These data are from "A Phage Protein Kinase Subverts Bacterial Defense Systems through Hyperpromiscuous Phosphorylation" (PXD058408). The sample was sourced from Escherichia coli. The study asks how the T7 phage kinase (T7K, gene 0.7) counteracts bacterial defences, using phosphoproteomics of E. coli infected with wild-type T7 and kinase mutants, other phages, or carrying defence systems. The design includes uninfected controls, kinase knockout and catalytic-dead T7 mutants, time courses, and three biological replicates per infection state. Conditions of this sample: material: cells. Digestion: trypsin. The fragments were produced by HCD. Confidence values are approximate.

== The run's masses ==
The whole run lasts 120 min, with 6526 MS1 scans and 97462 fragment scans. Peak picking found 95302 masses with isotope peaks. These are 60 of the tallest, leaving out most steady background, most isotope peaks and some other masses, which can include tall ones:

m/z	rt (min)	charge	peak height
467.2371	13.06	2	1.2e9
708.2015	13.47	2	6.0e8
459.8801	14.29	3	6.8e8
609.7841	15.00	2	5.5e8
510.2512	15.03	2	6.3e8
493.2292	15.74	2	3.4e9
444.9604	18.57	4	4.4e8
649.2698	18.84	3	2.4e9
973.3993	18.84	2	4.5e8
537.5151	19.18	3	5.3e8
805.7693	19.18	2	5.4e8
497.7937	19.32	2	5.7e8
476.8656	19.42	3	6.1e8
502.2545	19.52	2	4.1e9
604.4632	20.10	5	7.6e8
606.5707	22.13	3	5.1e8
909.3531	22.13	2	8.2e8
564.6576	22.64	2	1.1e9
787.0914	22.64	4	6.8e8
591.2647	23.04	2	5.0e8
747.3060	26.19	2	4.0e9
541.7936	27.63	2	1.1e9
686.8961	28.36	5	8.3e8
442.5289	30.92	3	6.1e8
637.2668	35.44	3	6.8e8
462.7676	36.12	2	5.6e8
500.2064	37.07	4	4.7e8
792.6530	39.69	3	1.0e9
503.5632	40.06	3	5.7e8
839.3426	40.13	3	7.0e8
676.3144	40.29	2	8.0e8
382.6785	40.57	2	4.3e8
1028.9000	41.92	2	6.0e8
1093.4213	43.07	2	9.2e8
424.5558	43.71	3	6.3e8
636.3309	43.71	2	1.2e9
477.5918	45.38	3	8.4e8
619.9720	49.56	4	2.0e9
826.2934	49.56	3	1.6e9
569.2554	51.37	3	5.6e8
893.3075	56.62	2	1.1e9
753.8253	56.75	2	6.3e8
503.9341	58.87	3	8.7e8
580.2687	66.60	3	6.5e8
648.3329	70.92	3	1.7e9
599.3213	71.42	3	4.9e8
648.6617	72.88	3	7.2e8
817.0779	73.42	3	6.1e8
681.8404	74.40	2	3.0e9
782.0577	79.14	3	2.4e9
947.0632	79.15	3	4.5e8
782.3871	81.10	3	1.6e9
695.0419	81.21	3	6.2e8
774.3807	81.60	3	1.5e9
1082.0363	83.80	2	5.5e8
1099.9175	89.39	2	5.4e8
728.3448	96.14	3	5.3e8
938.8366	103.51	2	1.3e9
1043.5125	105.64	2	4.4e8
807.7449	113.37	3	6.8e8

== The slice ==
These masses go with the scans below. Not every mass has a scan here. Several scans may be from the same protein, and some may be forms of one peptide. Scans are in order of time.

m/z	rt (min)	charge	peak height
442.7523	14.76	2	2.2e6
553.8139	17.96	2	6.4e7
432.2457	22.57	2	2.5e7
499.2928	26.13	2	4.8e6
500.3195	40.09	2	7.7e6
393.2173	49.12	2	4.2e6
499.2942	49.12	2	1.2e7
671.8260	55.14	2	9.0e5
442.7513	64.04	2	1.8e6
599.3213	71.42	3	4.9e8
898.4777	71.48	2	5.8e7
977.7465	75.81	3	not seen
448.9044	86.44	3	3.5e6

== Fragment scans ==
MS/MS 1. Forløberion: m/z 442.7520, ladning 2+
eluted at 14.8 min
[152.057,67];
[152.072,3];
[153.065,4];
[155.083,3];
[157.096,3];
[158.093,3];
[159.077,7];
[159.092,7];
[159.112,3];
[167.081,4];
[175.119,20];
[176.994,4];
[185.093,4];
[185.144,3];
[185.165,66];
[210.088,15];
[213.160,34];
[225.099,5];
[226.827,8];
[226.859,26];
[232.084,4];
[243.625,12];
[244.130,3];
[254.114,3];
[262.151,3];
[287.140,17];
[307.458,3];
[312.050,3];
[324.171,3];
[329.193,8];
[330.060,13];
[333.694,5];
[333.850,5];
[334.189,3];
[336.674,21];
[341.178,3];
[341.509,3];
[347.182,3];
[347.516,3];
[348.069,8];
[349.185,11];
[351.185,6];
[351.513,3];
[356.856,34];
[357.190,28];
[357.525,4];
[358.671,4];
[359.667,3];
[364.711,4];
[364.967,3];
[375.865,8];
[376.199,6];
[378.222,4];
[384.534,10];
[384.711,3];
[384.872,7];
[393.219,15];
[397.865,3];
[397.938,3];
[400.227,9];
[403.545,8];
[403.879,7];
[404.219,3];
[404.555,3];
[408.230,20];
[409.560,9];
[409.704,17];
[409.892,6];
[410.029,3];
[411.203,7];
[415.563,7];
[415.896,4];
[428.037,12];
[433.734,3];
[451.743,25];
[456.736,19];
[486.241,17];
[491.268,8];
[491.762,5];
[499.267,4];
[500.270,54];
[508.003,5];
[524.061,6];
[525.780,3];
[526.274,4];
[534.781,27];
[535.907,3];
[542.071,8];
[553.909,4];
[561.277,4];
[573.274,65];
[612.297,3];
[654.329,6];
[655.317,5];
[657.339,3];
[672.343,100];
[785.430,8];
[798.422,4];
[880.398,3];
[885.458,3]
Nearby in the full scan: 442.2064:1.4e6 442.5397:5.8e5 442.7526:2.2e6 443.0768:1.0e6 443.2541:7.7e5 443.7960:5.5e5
Possible peptides:
1. VIVSHSSR: high
Interpreted peaks: 158.093 (y1-NH3); 175.119 (y1); 185.165 (a2); 213.160 (b2); 243.625 (y4^2); 262.151 (y2); 287.140 (y5^2); 336.674 (y6^2); 349.185 (y3); 393.219 (y7^2); 486.241 (y4); 573.274 (y5); 654.329 (y6-H2O); 655.317 (y6-NH3); 672.343 (y6); 785.430 (y7)

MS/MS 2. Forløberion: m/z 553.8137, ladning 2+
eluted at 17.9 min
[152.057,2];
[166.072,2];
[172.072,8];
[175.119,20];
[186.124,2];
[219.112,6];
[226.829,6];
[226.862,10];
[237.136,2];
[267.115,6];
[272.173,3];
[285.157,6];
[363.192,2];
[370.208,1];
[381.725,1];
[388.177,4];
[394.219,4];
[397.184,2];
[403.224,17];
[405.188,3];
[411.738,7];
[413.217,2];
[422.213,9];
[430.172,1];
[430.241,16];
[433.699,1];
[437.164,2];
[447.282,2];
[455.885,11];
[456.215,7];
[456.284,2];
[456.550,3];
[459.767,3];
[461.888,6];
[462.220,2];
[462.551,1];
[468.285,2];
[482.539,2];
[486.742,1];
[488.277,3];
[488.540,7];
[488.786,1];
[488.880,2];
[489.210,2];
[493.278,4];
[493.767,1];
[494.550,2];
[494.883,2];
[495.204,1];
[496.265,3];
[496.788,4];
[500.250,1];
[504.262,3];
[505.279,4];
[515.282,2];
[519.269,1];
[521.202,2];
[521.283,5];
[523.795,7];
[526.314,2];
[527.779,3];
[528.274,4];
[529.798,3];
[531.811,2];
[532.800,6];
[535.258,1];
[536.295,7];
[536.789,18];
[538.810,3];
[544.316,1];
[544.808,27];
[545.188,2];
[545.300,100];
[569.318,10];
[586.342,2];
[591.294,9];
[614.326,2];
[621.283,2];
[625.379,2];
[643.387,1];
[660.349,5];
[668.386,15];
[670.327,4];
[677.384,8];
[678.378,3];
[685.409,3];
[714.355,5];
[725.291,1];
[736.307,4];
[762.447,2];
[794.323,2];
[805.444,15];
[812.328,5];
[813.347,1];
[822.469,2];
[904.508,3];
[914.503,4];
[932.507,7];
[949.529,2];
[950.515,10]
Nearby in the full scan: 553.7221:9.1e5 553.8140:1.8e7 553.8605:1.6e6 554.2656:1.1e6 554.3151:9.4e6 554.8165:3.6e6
Possible peptides:
1. NGLHVRPASR: high
Interpreted peaks: 172.072 (b2); 175.119 (y1); 237.136 (int. HV); 285.157 (b3); 394.219 (a4); 403.224 (y7-NH3^2); 405.188 (b4-NH3); 411.738 (y7^2); 413.217 (y4-NH3); 422.213 (b4); 430.241 (y4); 459.767 (y8-NH3^2); 468.285 (y8^2); 488.277 (y9-NH3^2); 496.788 (y9^2); 504.262 (b5-NH3); 521.283 (b5); 544.808 (precursor-H2O^2); 545.300 (precursor-NH3^2); 569.318 (y5-NH3); 586.342 (y5); 668.386 (y6-NH3); 677.384 (b6); 685.409 (y6); 805.444 (y7-NH3); 822.469 (y7); 904.508 (a9); 914.503 (b9-H2O); 932.507 (b9)

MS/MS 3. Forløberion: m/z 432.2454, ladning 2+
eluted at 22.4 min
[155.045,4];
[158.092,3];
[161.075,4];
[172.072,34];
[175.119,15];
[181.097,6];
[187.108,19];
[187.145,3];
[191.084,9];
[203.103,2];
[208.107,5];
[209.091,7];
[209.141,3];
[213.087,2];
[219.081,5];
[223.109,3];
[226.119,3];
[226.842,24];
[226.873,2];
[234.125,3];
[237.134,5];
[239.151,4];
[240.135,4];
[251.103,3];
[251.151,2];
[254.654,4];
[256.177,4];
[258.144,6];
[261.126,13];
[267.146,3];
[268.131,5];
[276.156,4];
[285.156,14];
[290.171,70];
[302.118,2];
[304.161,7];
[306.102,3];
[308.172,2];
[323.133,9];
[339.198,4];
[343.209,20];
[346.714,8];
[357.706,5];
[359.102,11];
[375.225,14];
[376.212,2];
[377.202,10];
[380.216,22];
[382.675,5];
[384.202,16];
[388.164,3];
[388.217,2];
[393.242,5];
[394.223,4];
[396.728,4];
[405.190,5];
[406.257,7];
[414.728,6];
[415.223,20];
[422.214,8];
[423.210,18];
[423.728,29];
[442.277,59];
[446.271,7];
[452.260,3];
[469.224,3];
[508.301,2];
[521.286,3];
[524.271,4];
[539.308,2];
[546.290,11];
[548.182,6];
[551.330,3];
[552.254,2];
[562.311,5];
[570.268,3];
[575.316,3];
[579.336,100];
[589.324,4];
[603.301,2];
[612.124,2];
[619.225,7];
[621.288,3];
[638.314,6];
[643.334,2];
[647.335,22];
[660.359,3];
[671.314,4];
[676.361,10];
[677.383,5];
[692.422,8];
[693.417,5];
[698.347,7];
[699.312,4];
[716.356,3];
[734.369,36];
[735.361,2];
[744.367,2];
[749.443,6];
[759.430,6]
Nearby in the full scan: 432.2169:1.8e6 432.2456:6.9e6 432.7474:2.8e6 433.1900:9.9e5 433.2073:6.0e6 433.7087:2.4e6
Compared with scan 2, this peptide measures about 243.14 Da lighter. The peaks in common include scan 2's b2, b3, b4, b5 and b6. Shifted by that mass, divided by the ion's charge: that scan's y4 to 187.108 (y2 here), y5 to 343.209 (y3 here), y6 to 442.277 (y4 here), y7 to 579.336 (y5 here), y7^2 to 290.171 (y5^2 here).
Possible peptides:
1. NGLHVRPA: high
Interpreted peaks: 155.045 (b2-NH3); 172.072 (b2); 187.108 (y2); 209.141 (int. HV-CO); 237.134 (int. HV); 251.151 (int. LH); 256.177 (int. VR); 267.146 (b3-H2O); 268.131 (b3-NH3); 285.156 (b3); 290.171 (y5^2); 308.172 (int. GLH); 339.198 (b6^2); 343.209 (y3); 346.714 (y6^2); 375.225 (y7^2); 405.190 (b4-NH3); 422.214 (b4); 423.728 (precursor-NH3^2); 442.277 (y4); 521.286 (b5); 562.311 (y5-NH3); 579.336 (y5); 660.359 (b6-NH3); 677.383 (b6); 692.422 (y6); 749.443 (y7)

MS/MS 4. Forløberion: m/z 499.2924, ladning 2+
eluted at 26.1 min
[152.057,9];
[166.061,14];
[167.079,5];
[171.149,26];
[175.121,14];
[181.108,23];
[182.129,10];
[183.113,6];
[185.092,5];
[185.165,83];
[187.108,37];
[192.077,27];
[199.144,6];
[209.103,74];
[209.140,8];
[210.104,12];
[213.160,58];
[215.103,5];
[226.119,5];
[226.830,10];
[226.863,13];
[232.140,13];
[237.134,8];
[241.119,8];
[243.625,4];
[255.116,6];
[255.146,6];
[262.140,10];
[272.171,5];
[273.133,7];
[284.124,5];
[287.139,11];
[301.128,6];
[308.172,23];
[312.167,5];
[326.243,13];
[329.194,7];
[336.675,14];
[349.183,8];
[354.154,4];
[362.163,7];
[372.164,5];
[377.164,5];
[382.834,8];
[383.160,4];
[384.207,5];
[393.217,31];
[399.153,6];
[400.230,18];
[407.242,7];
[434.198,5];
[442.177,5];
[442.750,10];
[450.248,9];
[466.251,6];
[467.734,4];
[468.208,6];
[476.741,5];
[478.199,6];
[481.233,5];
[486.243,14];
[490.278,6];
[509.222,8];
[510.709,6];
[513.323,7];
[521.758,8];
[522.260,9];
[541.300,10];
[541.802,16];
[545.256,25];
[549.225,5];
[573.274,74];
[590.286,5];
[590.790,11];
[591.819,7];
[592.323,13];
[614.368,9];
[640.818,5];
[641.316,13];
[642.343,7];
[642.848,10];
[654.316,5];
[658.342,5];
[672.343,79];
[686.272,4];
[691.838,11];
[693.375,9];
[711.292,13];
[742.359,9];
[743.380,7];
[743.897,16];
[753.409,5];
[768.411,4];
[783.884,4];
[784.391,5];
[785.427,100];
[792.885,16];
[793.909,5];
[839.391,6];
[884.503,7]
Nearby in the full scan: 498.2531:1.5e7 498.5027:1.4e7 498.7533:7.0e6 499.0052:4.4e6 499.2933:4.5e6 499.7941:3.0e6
Relative to scan 1, this peptide measures about 113.08 Da heavier. The peaks in common include scan 1's y4, y4^2, y5, y5^2, y6, y6^2, y7 and y7^2. Moved by the same mass: that scan's b2 to 326.243 (b3 here).
Possible peptides:
1. LVIVSHSSR: high
Interpreted peaks: 175.121 (y1); 185.165 (a2); 213.160 (b2); 243.625 (y4^2); 287.139 (y5^2); 326.243 (b3); 336.675 (y6^2); 349.183 (y3); 384.207 (y7-H2O^2); 393.217 (y7^2); 442.750 (y8^2); 486.243 (y4); 573.274 (y5); 672.343 (y6); 785.427 (y7); 884.503 (y8)

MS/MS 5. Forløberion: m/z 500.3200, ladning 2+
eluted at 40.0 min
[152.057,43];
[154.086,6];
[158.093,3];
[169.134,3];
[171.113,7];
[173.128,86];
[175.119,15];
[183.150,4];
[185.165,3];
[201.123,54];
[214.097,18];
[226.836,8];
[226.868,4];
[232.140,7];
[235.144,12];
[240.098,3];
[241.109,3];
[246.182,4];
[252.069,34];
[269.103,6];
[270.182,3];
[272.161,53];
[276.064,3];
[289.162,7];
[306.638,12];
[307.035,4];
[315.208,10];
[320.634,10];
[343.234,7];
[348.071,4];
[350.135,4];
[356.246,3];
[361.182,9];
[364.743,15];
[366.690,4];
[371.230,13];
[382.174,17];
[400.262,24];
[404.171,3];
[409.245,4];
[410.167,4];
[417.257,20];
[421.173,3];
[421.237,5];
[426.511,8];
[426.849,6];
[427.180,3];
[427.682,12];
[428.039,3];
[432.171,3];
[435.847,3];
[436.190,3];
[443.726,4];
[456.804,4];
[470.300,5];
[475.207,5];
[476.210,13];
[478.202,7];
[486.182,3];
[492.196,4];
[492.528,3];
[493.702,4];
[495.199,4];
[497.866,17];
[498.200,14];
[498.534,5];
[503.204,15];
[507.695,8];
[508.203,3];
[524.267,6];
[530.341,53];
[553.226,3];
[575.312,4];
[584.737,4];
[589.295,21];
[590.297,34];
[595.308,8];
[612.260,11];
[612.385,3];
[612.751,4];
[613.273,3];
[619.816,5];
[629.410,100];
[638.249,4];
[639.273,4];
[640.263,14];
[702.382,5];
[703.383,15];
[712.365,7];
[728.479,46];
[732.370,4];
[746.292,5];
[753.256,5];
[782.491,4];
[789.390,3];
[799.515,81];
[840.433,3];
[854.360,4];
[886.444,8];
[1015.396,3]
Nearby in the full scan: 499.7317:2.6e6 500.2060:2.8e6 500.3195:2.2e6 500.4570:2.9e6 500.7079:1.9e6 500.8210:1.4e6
Possible peptides:
1. SLAVVIKNR: high
Interpreted peaks: 158.093 (y1-NH3); 171.113 (int. AV); 173.128 (a2); 175.119 (y1); 201.123 (b2); 270.182 (int. AVV); 272.161 (b3); 289.162 (y2); 315.208 (y5^2); 343.234 (a4); 356.246 (b7^2); 364.743 (y6^2); 371.230 (b4); 400.262 (y7^2); 417.257 (y3); 456.804 (y8^2); 470.300 (b5); 530.341 (y4); 612.385 (y5-NH3); 629.410 (y5); 728.479 (y6); 782.491 (y7-NH3); 799.515 (y7)

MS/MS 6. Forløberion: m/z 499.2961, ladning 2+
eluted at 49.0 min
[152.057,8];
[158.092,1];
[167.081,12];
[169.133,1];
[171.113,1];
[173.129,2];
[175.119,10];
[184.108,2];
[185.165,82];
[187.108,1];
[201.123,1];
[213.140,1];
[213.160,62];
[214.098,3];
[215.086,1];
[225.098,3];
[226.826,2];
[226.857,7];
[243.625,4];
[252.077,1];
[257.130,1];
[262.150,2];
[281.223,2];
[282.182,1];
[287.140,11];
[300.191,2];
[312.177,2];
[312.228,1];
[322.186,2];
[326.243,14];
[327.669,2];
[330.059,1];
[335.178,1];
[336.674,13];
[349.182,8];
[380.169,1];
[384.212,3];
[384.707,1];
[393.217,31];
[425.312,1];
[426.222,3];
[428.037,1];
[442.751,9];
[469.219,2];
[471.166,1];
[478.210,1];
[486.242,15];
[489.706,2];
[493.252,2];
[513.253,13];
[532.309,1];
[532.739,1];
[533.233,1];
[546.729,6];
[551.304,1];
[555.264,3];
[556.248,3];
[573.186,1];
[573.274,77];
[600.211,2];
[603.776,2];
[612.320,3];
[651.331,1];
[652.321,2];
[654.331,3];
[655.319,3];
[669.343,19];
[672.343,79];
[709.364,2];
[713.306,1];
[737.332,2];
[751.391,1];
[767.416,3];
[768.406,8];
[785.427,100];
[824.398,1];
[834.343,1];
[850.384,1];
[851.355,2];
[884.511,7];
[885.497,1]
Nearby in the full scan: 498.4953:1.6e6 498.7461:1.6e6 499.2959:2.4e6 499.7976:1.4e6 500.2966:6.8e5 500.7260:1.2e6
Same precursor as scan 4, but 23 min later. Recurring here: that scan's y4^2, y5, y5^2, y6, y6^2, y7, y7^2 and y8^2.
Possible peptides:
1. LVIVSHSSR: high
Interpreted peaks: 158.092 (y1-NH3); 175.119 (y1); 185.165 (a2); 187.108 (int. VS); 213.160 (b2); 225.098 (int. SH); 243.625 (y4^2); 262.150 (y2); 282.182 (int. IVS-H2O); 287.140 (y5^2); 300.191 (int. IVS); 312.228 (int. VIV); 326.243 (b3); 327.669 (y6-H2O^2); 336.674 (y6^2); 349.182 (y3); 384.212 (y7-H2O^2); 384.707 (y7-NH3^2); 393.217 (y7^2); 425.312 (b4); 442.751 (y8^2); 469.219 (y4-NH3); 486.242 (y4); 555.264 (y5-H2O); 556.248 (y5-NH3); 573.274 (y5); 654.331 (y6-H2O); 655.319 (y6-NH3); 672.343 (y6); 767.416 (y7-H2O); 768.406 (y7-NH3); 785.427 (y7)

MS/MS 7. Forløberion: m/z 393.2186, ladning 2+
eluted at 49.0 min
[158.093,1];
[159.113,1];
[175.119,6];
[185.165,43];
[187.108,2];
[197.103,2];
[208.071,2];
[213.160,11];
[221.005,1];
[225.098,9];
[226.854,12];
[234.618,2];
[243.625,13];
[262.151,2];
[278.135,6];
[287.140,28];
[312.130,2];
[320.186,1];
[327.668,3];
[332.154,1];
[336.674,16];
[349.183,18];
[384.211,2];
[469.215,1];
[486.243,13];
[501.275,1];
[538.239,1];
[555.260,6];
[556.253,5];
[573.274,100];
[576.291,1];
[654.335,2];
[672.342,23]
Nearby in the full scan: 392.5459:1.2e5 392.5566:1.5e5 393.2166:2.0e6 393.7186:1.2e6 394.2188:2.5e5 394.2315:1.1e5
Against scan 1, the neutral mass is about 99.07 Da lighter. Shared peaks include scan 1's y2, y3, y4, y4^2, y5, y5^2, y6 and y6^2.
Possible peptides:
1. IVSHSSR: high
Interpreted peaks: 158.093 (y1-NH3); 159.113 (int. VS-CO); 175.119 (y1); 185.165 (a2); 187.108 (int. VS); 197.103 (int. SH-CO); 213.160 (b2); 225.098 (int. SH); 234.618 (y4-H2O^2); 243.625 (y4^2); 262.151 (y2); 278.135 (y5-H2O^2); 287.140 (y5^2); 312.130 (int. SHS); 327.668 (y6-H2O^2); 332.154 (y3-NH3); 336.674 (y6^2); 349.183 (y3); 384.211 (precursor-H2O^2); 469.215 (y4-NH3); 486.243 (y4); 555.260 (y5-H2O); 556.253 (y5-NH3); 573.274 (y5); 654.335 (y6-H2O); 672.342 (y6)

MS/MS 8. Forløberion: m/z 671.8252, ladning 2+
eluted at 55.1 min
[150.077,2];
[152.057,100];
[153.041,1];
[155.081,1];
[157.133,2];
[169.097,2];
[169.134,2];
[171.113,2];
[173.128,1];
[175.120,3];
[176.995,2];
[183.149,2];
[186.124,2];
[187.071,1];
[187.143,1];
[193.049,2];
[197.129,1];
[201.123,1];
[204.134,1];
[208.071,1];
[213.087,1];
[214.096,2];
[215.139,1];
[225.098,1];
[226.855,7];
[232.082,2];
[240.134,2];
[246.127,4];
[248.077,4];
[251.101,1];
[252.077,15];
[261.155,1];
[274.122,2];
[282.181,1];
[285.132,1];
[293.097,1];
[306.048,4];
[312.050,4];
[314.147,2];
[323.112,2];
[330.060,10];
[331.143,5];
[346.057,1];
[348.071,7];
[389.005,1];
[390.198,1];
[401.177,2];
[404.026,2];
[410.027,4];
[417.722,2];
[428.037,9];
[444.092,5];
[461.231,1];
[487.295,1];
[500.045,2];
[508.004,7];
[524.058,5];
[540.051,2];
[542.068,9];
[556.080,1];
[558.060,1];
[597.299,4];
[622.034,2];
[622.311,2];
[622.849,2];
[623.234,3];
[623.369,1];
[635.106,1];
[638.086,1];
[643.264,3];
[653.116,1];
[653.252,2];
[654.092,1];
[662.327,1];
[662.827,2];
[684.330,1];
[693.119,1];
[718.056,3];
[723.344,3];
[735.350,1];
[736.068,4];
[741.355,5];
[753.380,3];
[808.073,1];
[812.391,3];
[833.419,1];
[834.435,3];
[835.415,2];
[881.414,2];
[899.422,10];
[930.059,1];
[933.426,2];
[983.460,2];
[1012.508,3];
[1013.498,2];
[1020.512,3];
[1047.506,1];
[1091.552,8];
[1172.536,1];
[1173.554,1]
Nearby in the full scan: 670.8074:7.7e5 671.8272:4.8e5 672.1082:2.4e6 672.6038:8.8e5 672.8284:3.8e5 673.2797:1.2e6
Possible peptides:
1. GIC[Carbamidomethyl]LSAGSPVSHSA: fairly high
Interpreted peaks: 171.113 (b2); 314.147 (y3); 331.143 (b3); 401.177 (y4); 597.299 (y6); 662.827 (precursor-H2O^2); 684.330 (y7); 723.344 (y8-H2O); 741.355 (y8); 812.391 (y9); 881.414 (y10-H2O); 899.422 (y10); 1012.508 (y11); 1172.536 (y12)

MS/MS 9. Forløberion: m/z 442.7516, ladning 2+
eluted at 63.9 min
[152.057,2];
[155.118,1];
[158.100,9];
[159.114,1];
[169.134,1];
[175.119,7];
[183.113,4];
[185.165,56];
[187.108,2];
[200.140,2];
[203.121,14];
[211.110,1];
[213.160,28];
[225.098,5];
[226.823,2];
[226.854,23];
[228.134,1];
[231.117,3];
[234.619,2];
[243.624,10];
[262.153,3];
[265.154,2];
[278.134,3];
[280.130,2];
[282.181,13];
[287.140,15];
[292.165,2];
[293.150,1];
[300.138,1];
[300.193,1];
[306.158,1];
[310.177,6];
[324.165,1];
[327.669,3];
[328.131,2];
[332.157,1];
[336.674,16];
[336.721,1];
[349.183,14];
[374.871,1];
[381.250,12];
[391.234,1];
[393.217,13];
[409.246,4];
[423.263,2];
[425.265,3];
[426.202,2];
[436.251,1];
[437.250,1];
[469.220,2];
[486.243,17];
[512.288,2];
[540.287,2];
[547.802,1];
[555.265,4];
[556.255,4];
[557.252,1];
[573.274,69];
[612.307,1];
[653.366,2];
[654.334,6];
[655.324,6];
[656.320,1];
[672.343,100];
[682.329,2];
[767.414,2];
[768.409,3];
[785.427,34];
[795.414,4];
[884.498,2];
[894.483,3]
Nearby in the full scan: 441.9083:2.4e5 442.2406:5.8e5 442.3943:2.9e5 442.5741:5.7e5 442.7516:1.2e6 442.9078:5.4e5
The same precursor as scan 1, but 49 min later. Shared peaks include scan 1's y4, y4^2, y5, y5^2, y6, y6^2, y7 and y7^2.
Possible peptides:
1. VIVSHSSR: high
Interpreted peaks: 159.114 (int. VS-CO); 175.119 (y1); 185.165 (a2); 187.108 (int. VS); 213.160 (b2); 225.098 (int. SH); 234.619 (y4-H2O^2); 243.624 (y4^2); 262.153 (y2); 278.134 (y5-H2O^2); 282.181 (int. IVS-H2O); 287.140 (y5^2); 300.193 (int. IVS); 306.158 (int. VSH-H2O); 324.165 (int. VSH); 327.669 (y6-H2O^2); 332.157 (y3-NH3); 336.674 (y6^2); 349.183 (y3); 381.250 (b4-H2O); 393.217 (y7^2); 437.250 (int. IVSH); 469.220 (y4-NH3); 486.243 (y4); 555.265 (y5-H2O); 573.274 (y5); 654.334 (y6-H2O); 672.343 (y6); 767.414 (y7-H2O); 785.427 (y7); 884.498 (precursor)

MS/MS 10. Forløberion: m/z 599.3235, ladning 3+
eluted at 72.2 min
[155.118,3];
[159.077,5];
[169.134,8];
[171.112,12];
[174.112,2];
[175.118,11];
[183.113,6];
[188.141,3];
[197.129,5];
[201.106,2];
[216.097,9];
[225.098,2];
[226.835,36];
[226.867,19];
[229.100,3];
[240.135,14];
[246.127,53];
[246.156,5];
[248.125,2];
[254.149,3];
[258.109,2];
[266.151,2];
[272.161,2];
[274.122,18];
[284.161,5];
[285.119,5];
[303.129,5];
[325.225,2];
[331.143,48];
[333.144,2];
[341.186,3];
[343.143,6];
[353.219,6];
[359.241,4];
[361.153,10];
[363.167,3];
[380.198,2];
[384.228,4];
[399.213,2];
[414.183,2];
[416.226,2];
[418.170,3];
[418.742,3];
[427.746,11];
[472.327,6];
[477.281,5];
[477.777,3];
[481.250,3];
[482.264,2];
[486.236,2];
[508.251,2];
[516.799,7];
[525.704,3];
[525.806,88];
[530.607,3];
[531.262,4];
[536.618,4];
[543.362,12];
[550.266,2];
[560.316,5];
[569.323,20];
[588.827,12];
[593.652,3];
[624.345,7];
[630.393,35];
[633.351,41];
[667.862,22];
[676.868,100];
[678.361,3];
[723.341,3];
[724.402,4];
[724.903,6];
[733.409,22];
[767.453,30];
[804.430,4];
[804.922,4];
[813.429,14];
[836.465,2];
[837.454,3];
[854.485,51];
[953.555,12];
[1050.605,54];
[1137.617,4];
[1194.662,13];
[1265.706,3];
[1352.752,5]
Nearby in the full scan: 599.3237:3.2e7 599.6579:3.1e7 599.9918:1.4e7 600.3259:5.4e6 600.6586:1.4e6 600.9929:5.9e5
Against scan 8, this peptide measures about 453.31 Da heavier. The peaks in common include that scan's b2 and b3. Shifted by that mass: scan 8's y3 to 767.453 (y7 here), y4 to 854.485 (y8 here), y6 to 1050.605 (y10 here), y8 to 1194.662 (y12 here), y9 to 1265.706 (y13 here).
Possible peptides:
1. GIC[Carbamidomethyl]LSAGSPVSHSALIAR: high
Interpreted peaks: 159.077 (int. SA); 169.134 (int. PV-CO); 171.112 (b2); 175.118 (y1); 197.129 (int. PV); 216.097 (int. SAG); 225.098 (int. SH); 246.127 (int. IC[Carbamidomethyl]-CO); 246.156 (y2); 254.149 (int. LSA-H2O); 266.151 (int. SPV-H2O); 272.161 (int. LSA); 274.122 (int. IC[Carbamidomethyl]); 284.161 (int. SPV); 303.129 (int. SAGS); 331.143 (b3); 343.143 (int. C[Carbamidomethyl]LS-H2O); 359.241 (y3); 361.153 (int. C[Carbamidomethyl]LS); 384.228 (y7^2); 418.742 (y8-H2O^2); 427.746 (y8^2); 472.327 (y4); 477.281 (y9^2); 508.251 (int. PVSHS); 516.799 (y10-H2O^2); 525.806 (y10^2); 531.262 (b5); 543.362 (y5); 560.316 (y11-H2O^2); 569.323 (y11^2); 588.827 (y12-H2O^2); 593.652 (precursor-NH3^3); 624.345 (y13-H2O^2); 630.393 (y6); 633.351 (y13^2); 667.862 (y14-H2O^2); 676.868 (y14^2); 724.402 (y15-H2O^2); 724.903 (y15-NH3^2); 733.409 (y15^2); 767.453 (y7); 804.922 (y16-NH3^2); 813.429 (y16^2); 836.465 (y8-H2O); 837.454 (y8-NH3); 854.485 (y8); 953.555 (y9); 1050.605 (y10); 1194.662 (y12); 1265.706 (y13)

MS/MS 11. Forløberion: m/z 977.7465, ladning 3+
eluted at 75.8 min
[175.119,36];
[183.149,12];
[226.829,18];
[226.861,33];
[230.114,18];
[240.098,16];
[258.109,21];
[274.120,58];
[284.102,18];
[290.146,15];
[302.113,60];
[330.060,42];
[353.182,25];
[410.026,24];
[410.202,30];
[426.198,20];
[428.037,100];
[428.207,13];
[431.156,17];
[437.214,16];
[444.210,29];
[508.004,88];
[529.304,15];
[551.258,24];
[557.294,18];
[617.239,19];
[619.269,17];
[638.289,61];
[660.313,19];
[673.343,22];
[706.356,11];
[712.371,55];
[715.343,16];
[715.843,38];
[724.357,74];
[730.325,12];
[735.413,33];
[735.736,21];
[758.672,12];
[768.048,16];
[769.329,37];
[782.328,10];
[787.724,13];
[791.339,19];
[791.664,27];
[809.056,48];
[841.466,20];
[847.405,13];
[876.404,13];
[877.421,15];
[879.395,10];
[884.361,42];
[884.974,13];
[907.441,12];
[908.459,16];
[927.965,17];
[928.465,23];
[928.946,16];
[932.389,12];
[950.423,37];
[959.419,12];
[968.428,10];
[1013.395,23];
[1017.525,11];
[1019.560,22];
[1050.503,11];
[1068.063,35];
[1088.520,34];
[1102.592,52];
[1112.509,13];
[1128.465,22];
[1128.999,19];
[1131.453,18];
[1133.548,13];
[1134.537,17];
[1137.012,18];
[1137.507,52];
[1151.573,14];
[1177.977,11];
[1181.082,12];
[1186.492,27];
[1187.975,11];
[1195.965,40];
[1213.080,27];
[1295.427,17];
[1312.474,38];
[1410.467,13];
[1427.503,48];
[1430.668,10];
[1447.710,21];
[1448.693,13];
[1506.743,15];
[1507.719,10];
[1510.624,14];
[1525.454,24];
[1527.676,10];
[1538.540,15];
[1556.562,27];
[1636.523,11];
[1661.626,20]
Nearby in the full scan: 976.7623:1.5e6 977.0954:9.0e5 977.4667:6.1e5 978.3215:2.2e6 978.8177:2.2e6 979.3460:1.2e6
Possible peptides:
1. EQLGLPSSDTEISDTC[Glutathione]PAYDEEAR: low
Interpreted peaks: 175.119 (y1); 230.114 (a2); 240.098 (b2-H2O); 258.109 (b2); 353.182 (b3-H2O); 410.202 (b4-H2O); 619.269 (y5); 782.328 (y6); 950.423 (y8); 1195.965 (y19^2); 1556.562 (y11-H2O)

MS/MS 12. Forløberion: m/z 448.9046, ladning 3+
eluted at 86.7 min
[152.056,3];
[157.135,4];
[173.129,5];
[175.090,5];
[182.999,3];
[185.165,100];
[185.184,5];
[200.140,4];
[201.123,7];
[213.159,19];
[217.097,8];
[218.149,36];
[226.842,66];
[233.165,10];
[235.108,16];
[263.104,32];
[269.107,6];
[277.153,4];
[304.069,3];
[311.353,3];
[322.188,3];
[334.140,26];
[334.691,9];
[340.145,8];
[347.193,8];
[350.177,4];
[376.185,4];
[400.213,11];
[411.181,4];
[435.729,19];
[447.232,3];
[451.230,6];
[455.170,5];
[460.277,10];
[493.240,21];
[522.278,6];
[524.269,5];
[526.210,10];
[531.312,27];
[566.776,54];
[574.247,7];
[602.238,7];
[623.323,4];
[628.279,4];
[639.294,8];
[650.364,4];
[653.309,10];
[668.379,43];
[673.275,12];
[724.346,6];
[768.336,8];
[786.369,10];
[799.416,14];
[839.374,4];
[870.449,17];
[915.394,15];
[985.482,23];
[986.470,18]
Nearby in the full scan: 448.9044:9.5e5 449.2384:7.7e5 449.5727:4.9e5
Possible peptides:
1. VIFDAMHALEAK: high
Interpreted peaks: 185.165 (a2); 200.140 (y2-H2O); 201.123 (y2-NH3); 213.159 (b2); 218.149 (y2); 235.108 (int. FD-CO); 263.104 (int. FD); 269.107 (int. MH); 322.188 (int. HAL); 334.140 (int. FDA); 334.691 (y6^2); 340.145 (int. AMH); 347.193 (y3); 376.185 (int. IFD); 400.213 (y7^2); 411.181 (int. AMHA); 435.729 (y8^2); 451.230 (int. HALE); 455.170 (int. DAMH); 460.277 (y4); 493.240 (y9^2); 531.312 (y5); 566.776 (y10^2); 623.323 (y11^2); 650.364 (y6-H2O); 668.379 (y6); 799.416 (y7); 870.449 (y8); 985.482 (y9)

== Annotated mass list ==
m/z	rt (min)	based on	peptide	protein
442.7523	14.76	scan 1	VIVSHSSR	dhaM
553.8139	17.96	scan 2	NGLHVRPASR	dhaM
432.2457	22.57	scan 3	NGLHVRPA	dhaM
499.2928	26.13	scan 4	LVIVSHSSR	dhaM
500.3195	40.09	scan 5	SLAVVIKNR	dhaM
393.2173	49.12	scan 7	IVSHSSR	dhaM
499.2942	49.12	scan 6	LVIVSHSSR	dhaM
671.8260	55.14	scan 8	GIC[Carbamidomethyl]LSAGSPVSHSA	dhaM
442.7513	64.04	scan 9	VIVSHSSR	dhaM
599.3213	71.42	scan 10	GIC[Carbamidomethyl]LSAGSPVSHSALIAR	dhaM
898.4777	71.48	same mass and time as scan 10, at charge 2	GIC[Carbamidomethyl]LSAGSPVSHSALIAR	dhaM
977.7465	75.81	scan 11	EQLGLPSSDTEISDTC[Glutathione]PAYDEEAR (only a guess)	dhaM, if the peptide is right
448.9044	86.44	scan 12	VIFDAMHALEAK	dhaM

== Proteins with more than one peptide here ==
- Scans 1, 2, 3, 4, 5, 6, 7, 8, 9, 10 and 12: 9 peptides of PEP-dependent dihydroxyacetone kinase, phosphoryl donor subunit DhaM (dhaM, P37349). These scans cover residues 4-12, 120-131, 157-175 and 419-436 of its 472 residues. Scan 11 may belong here too.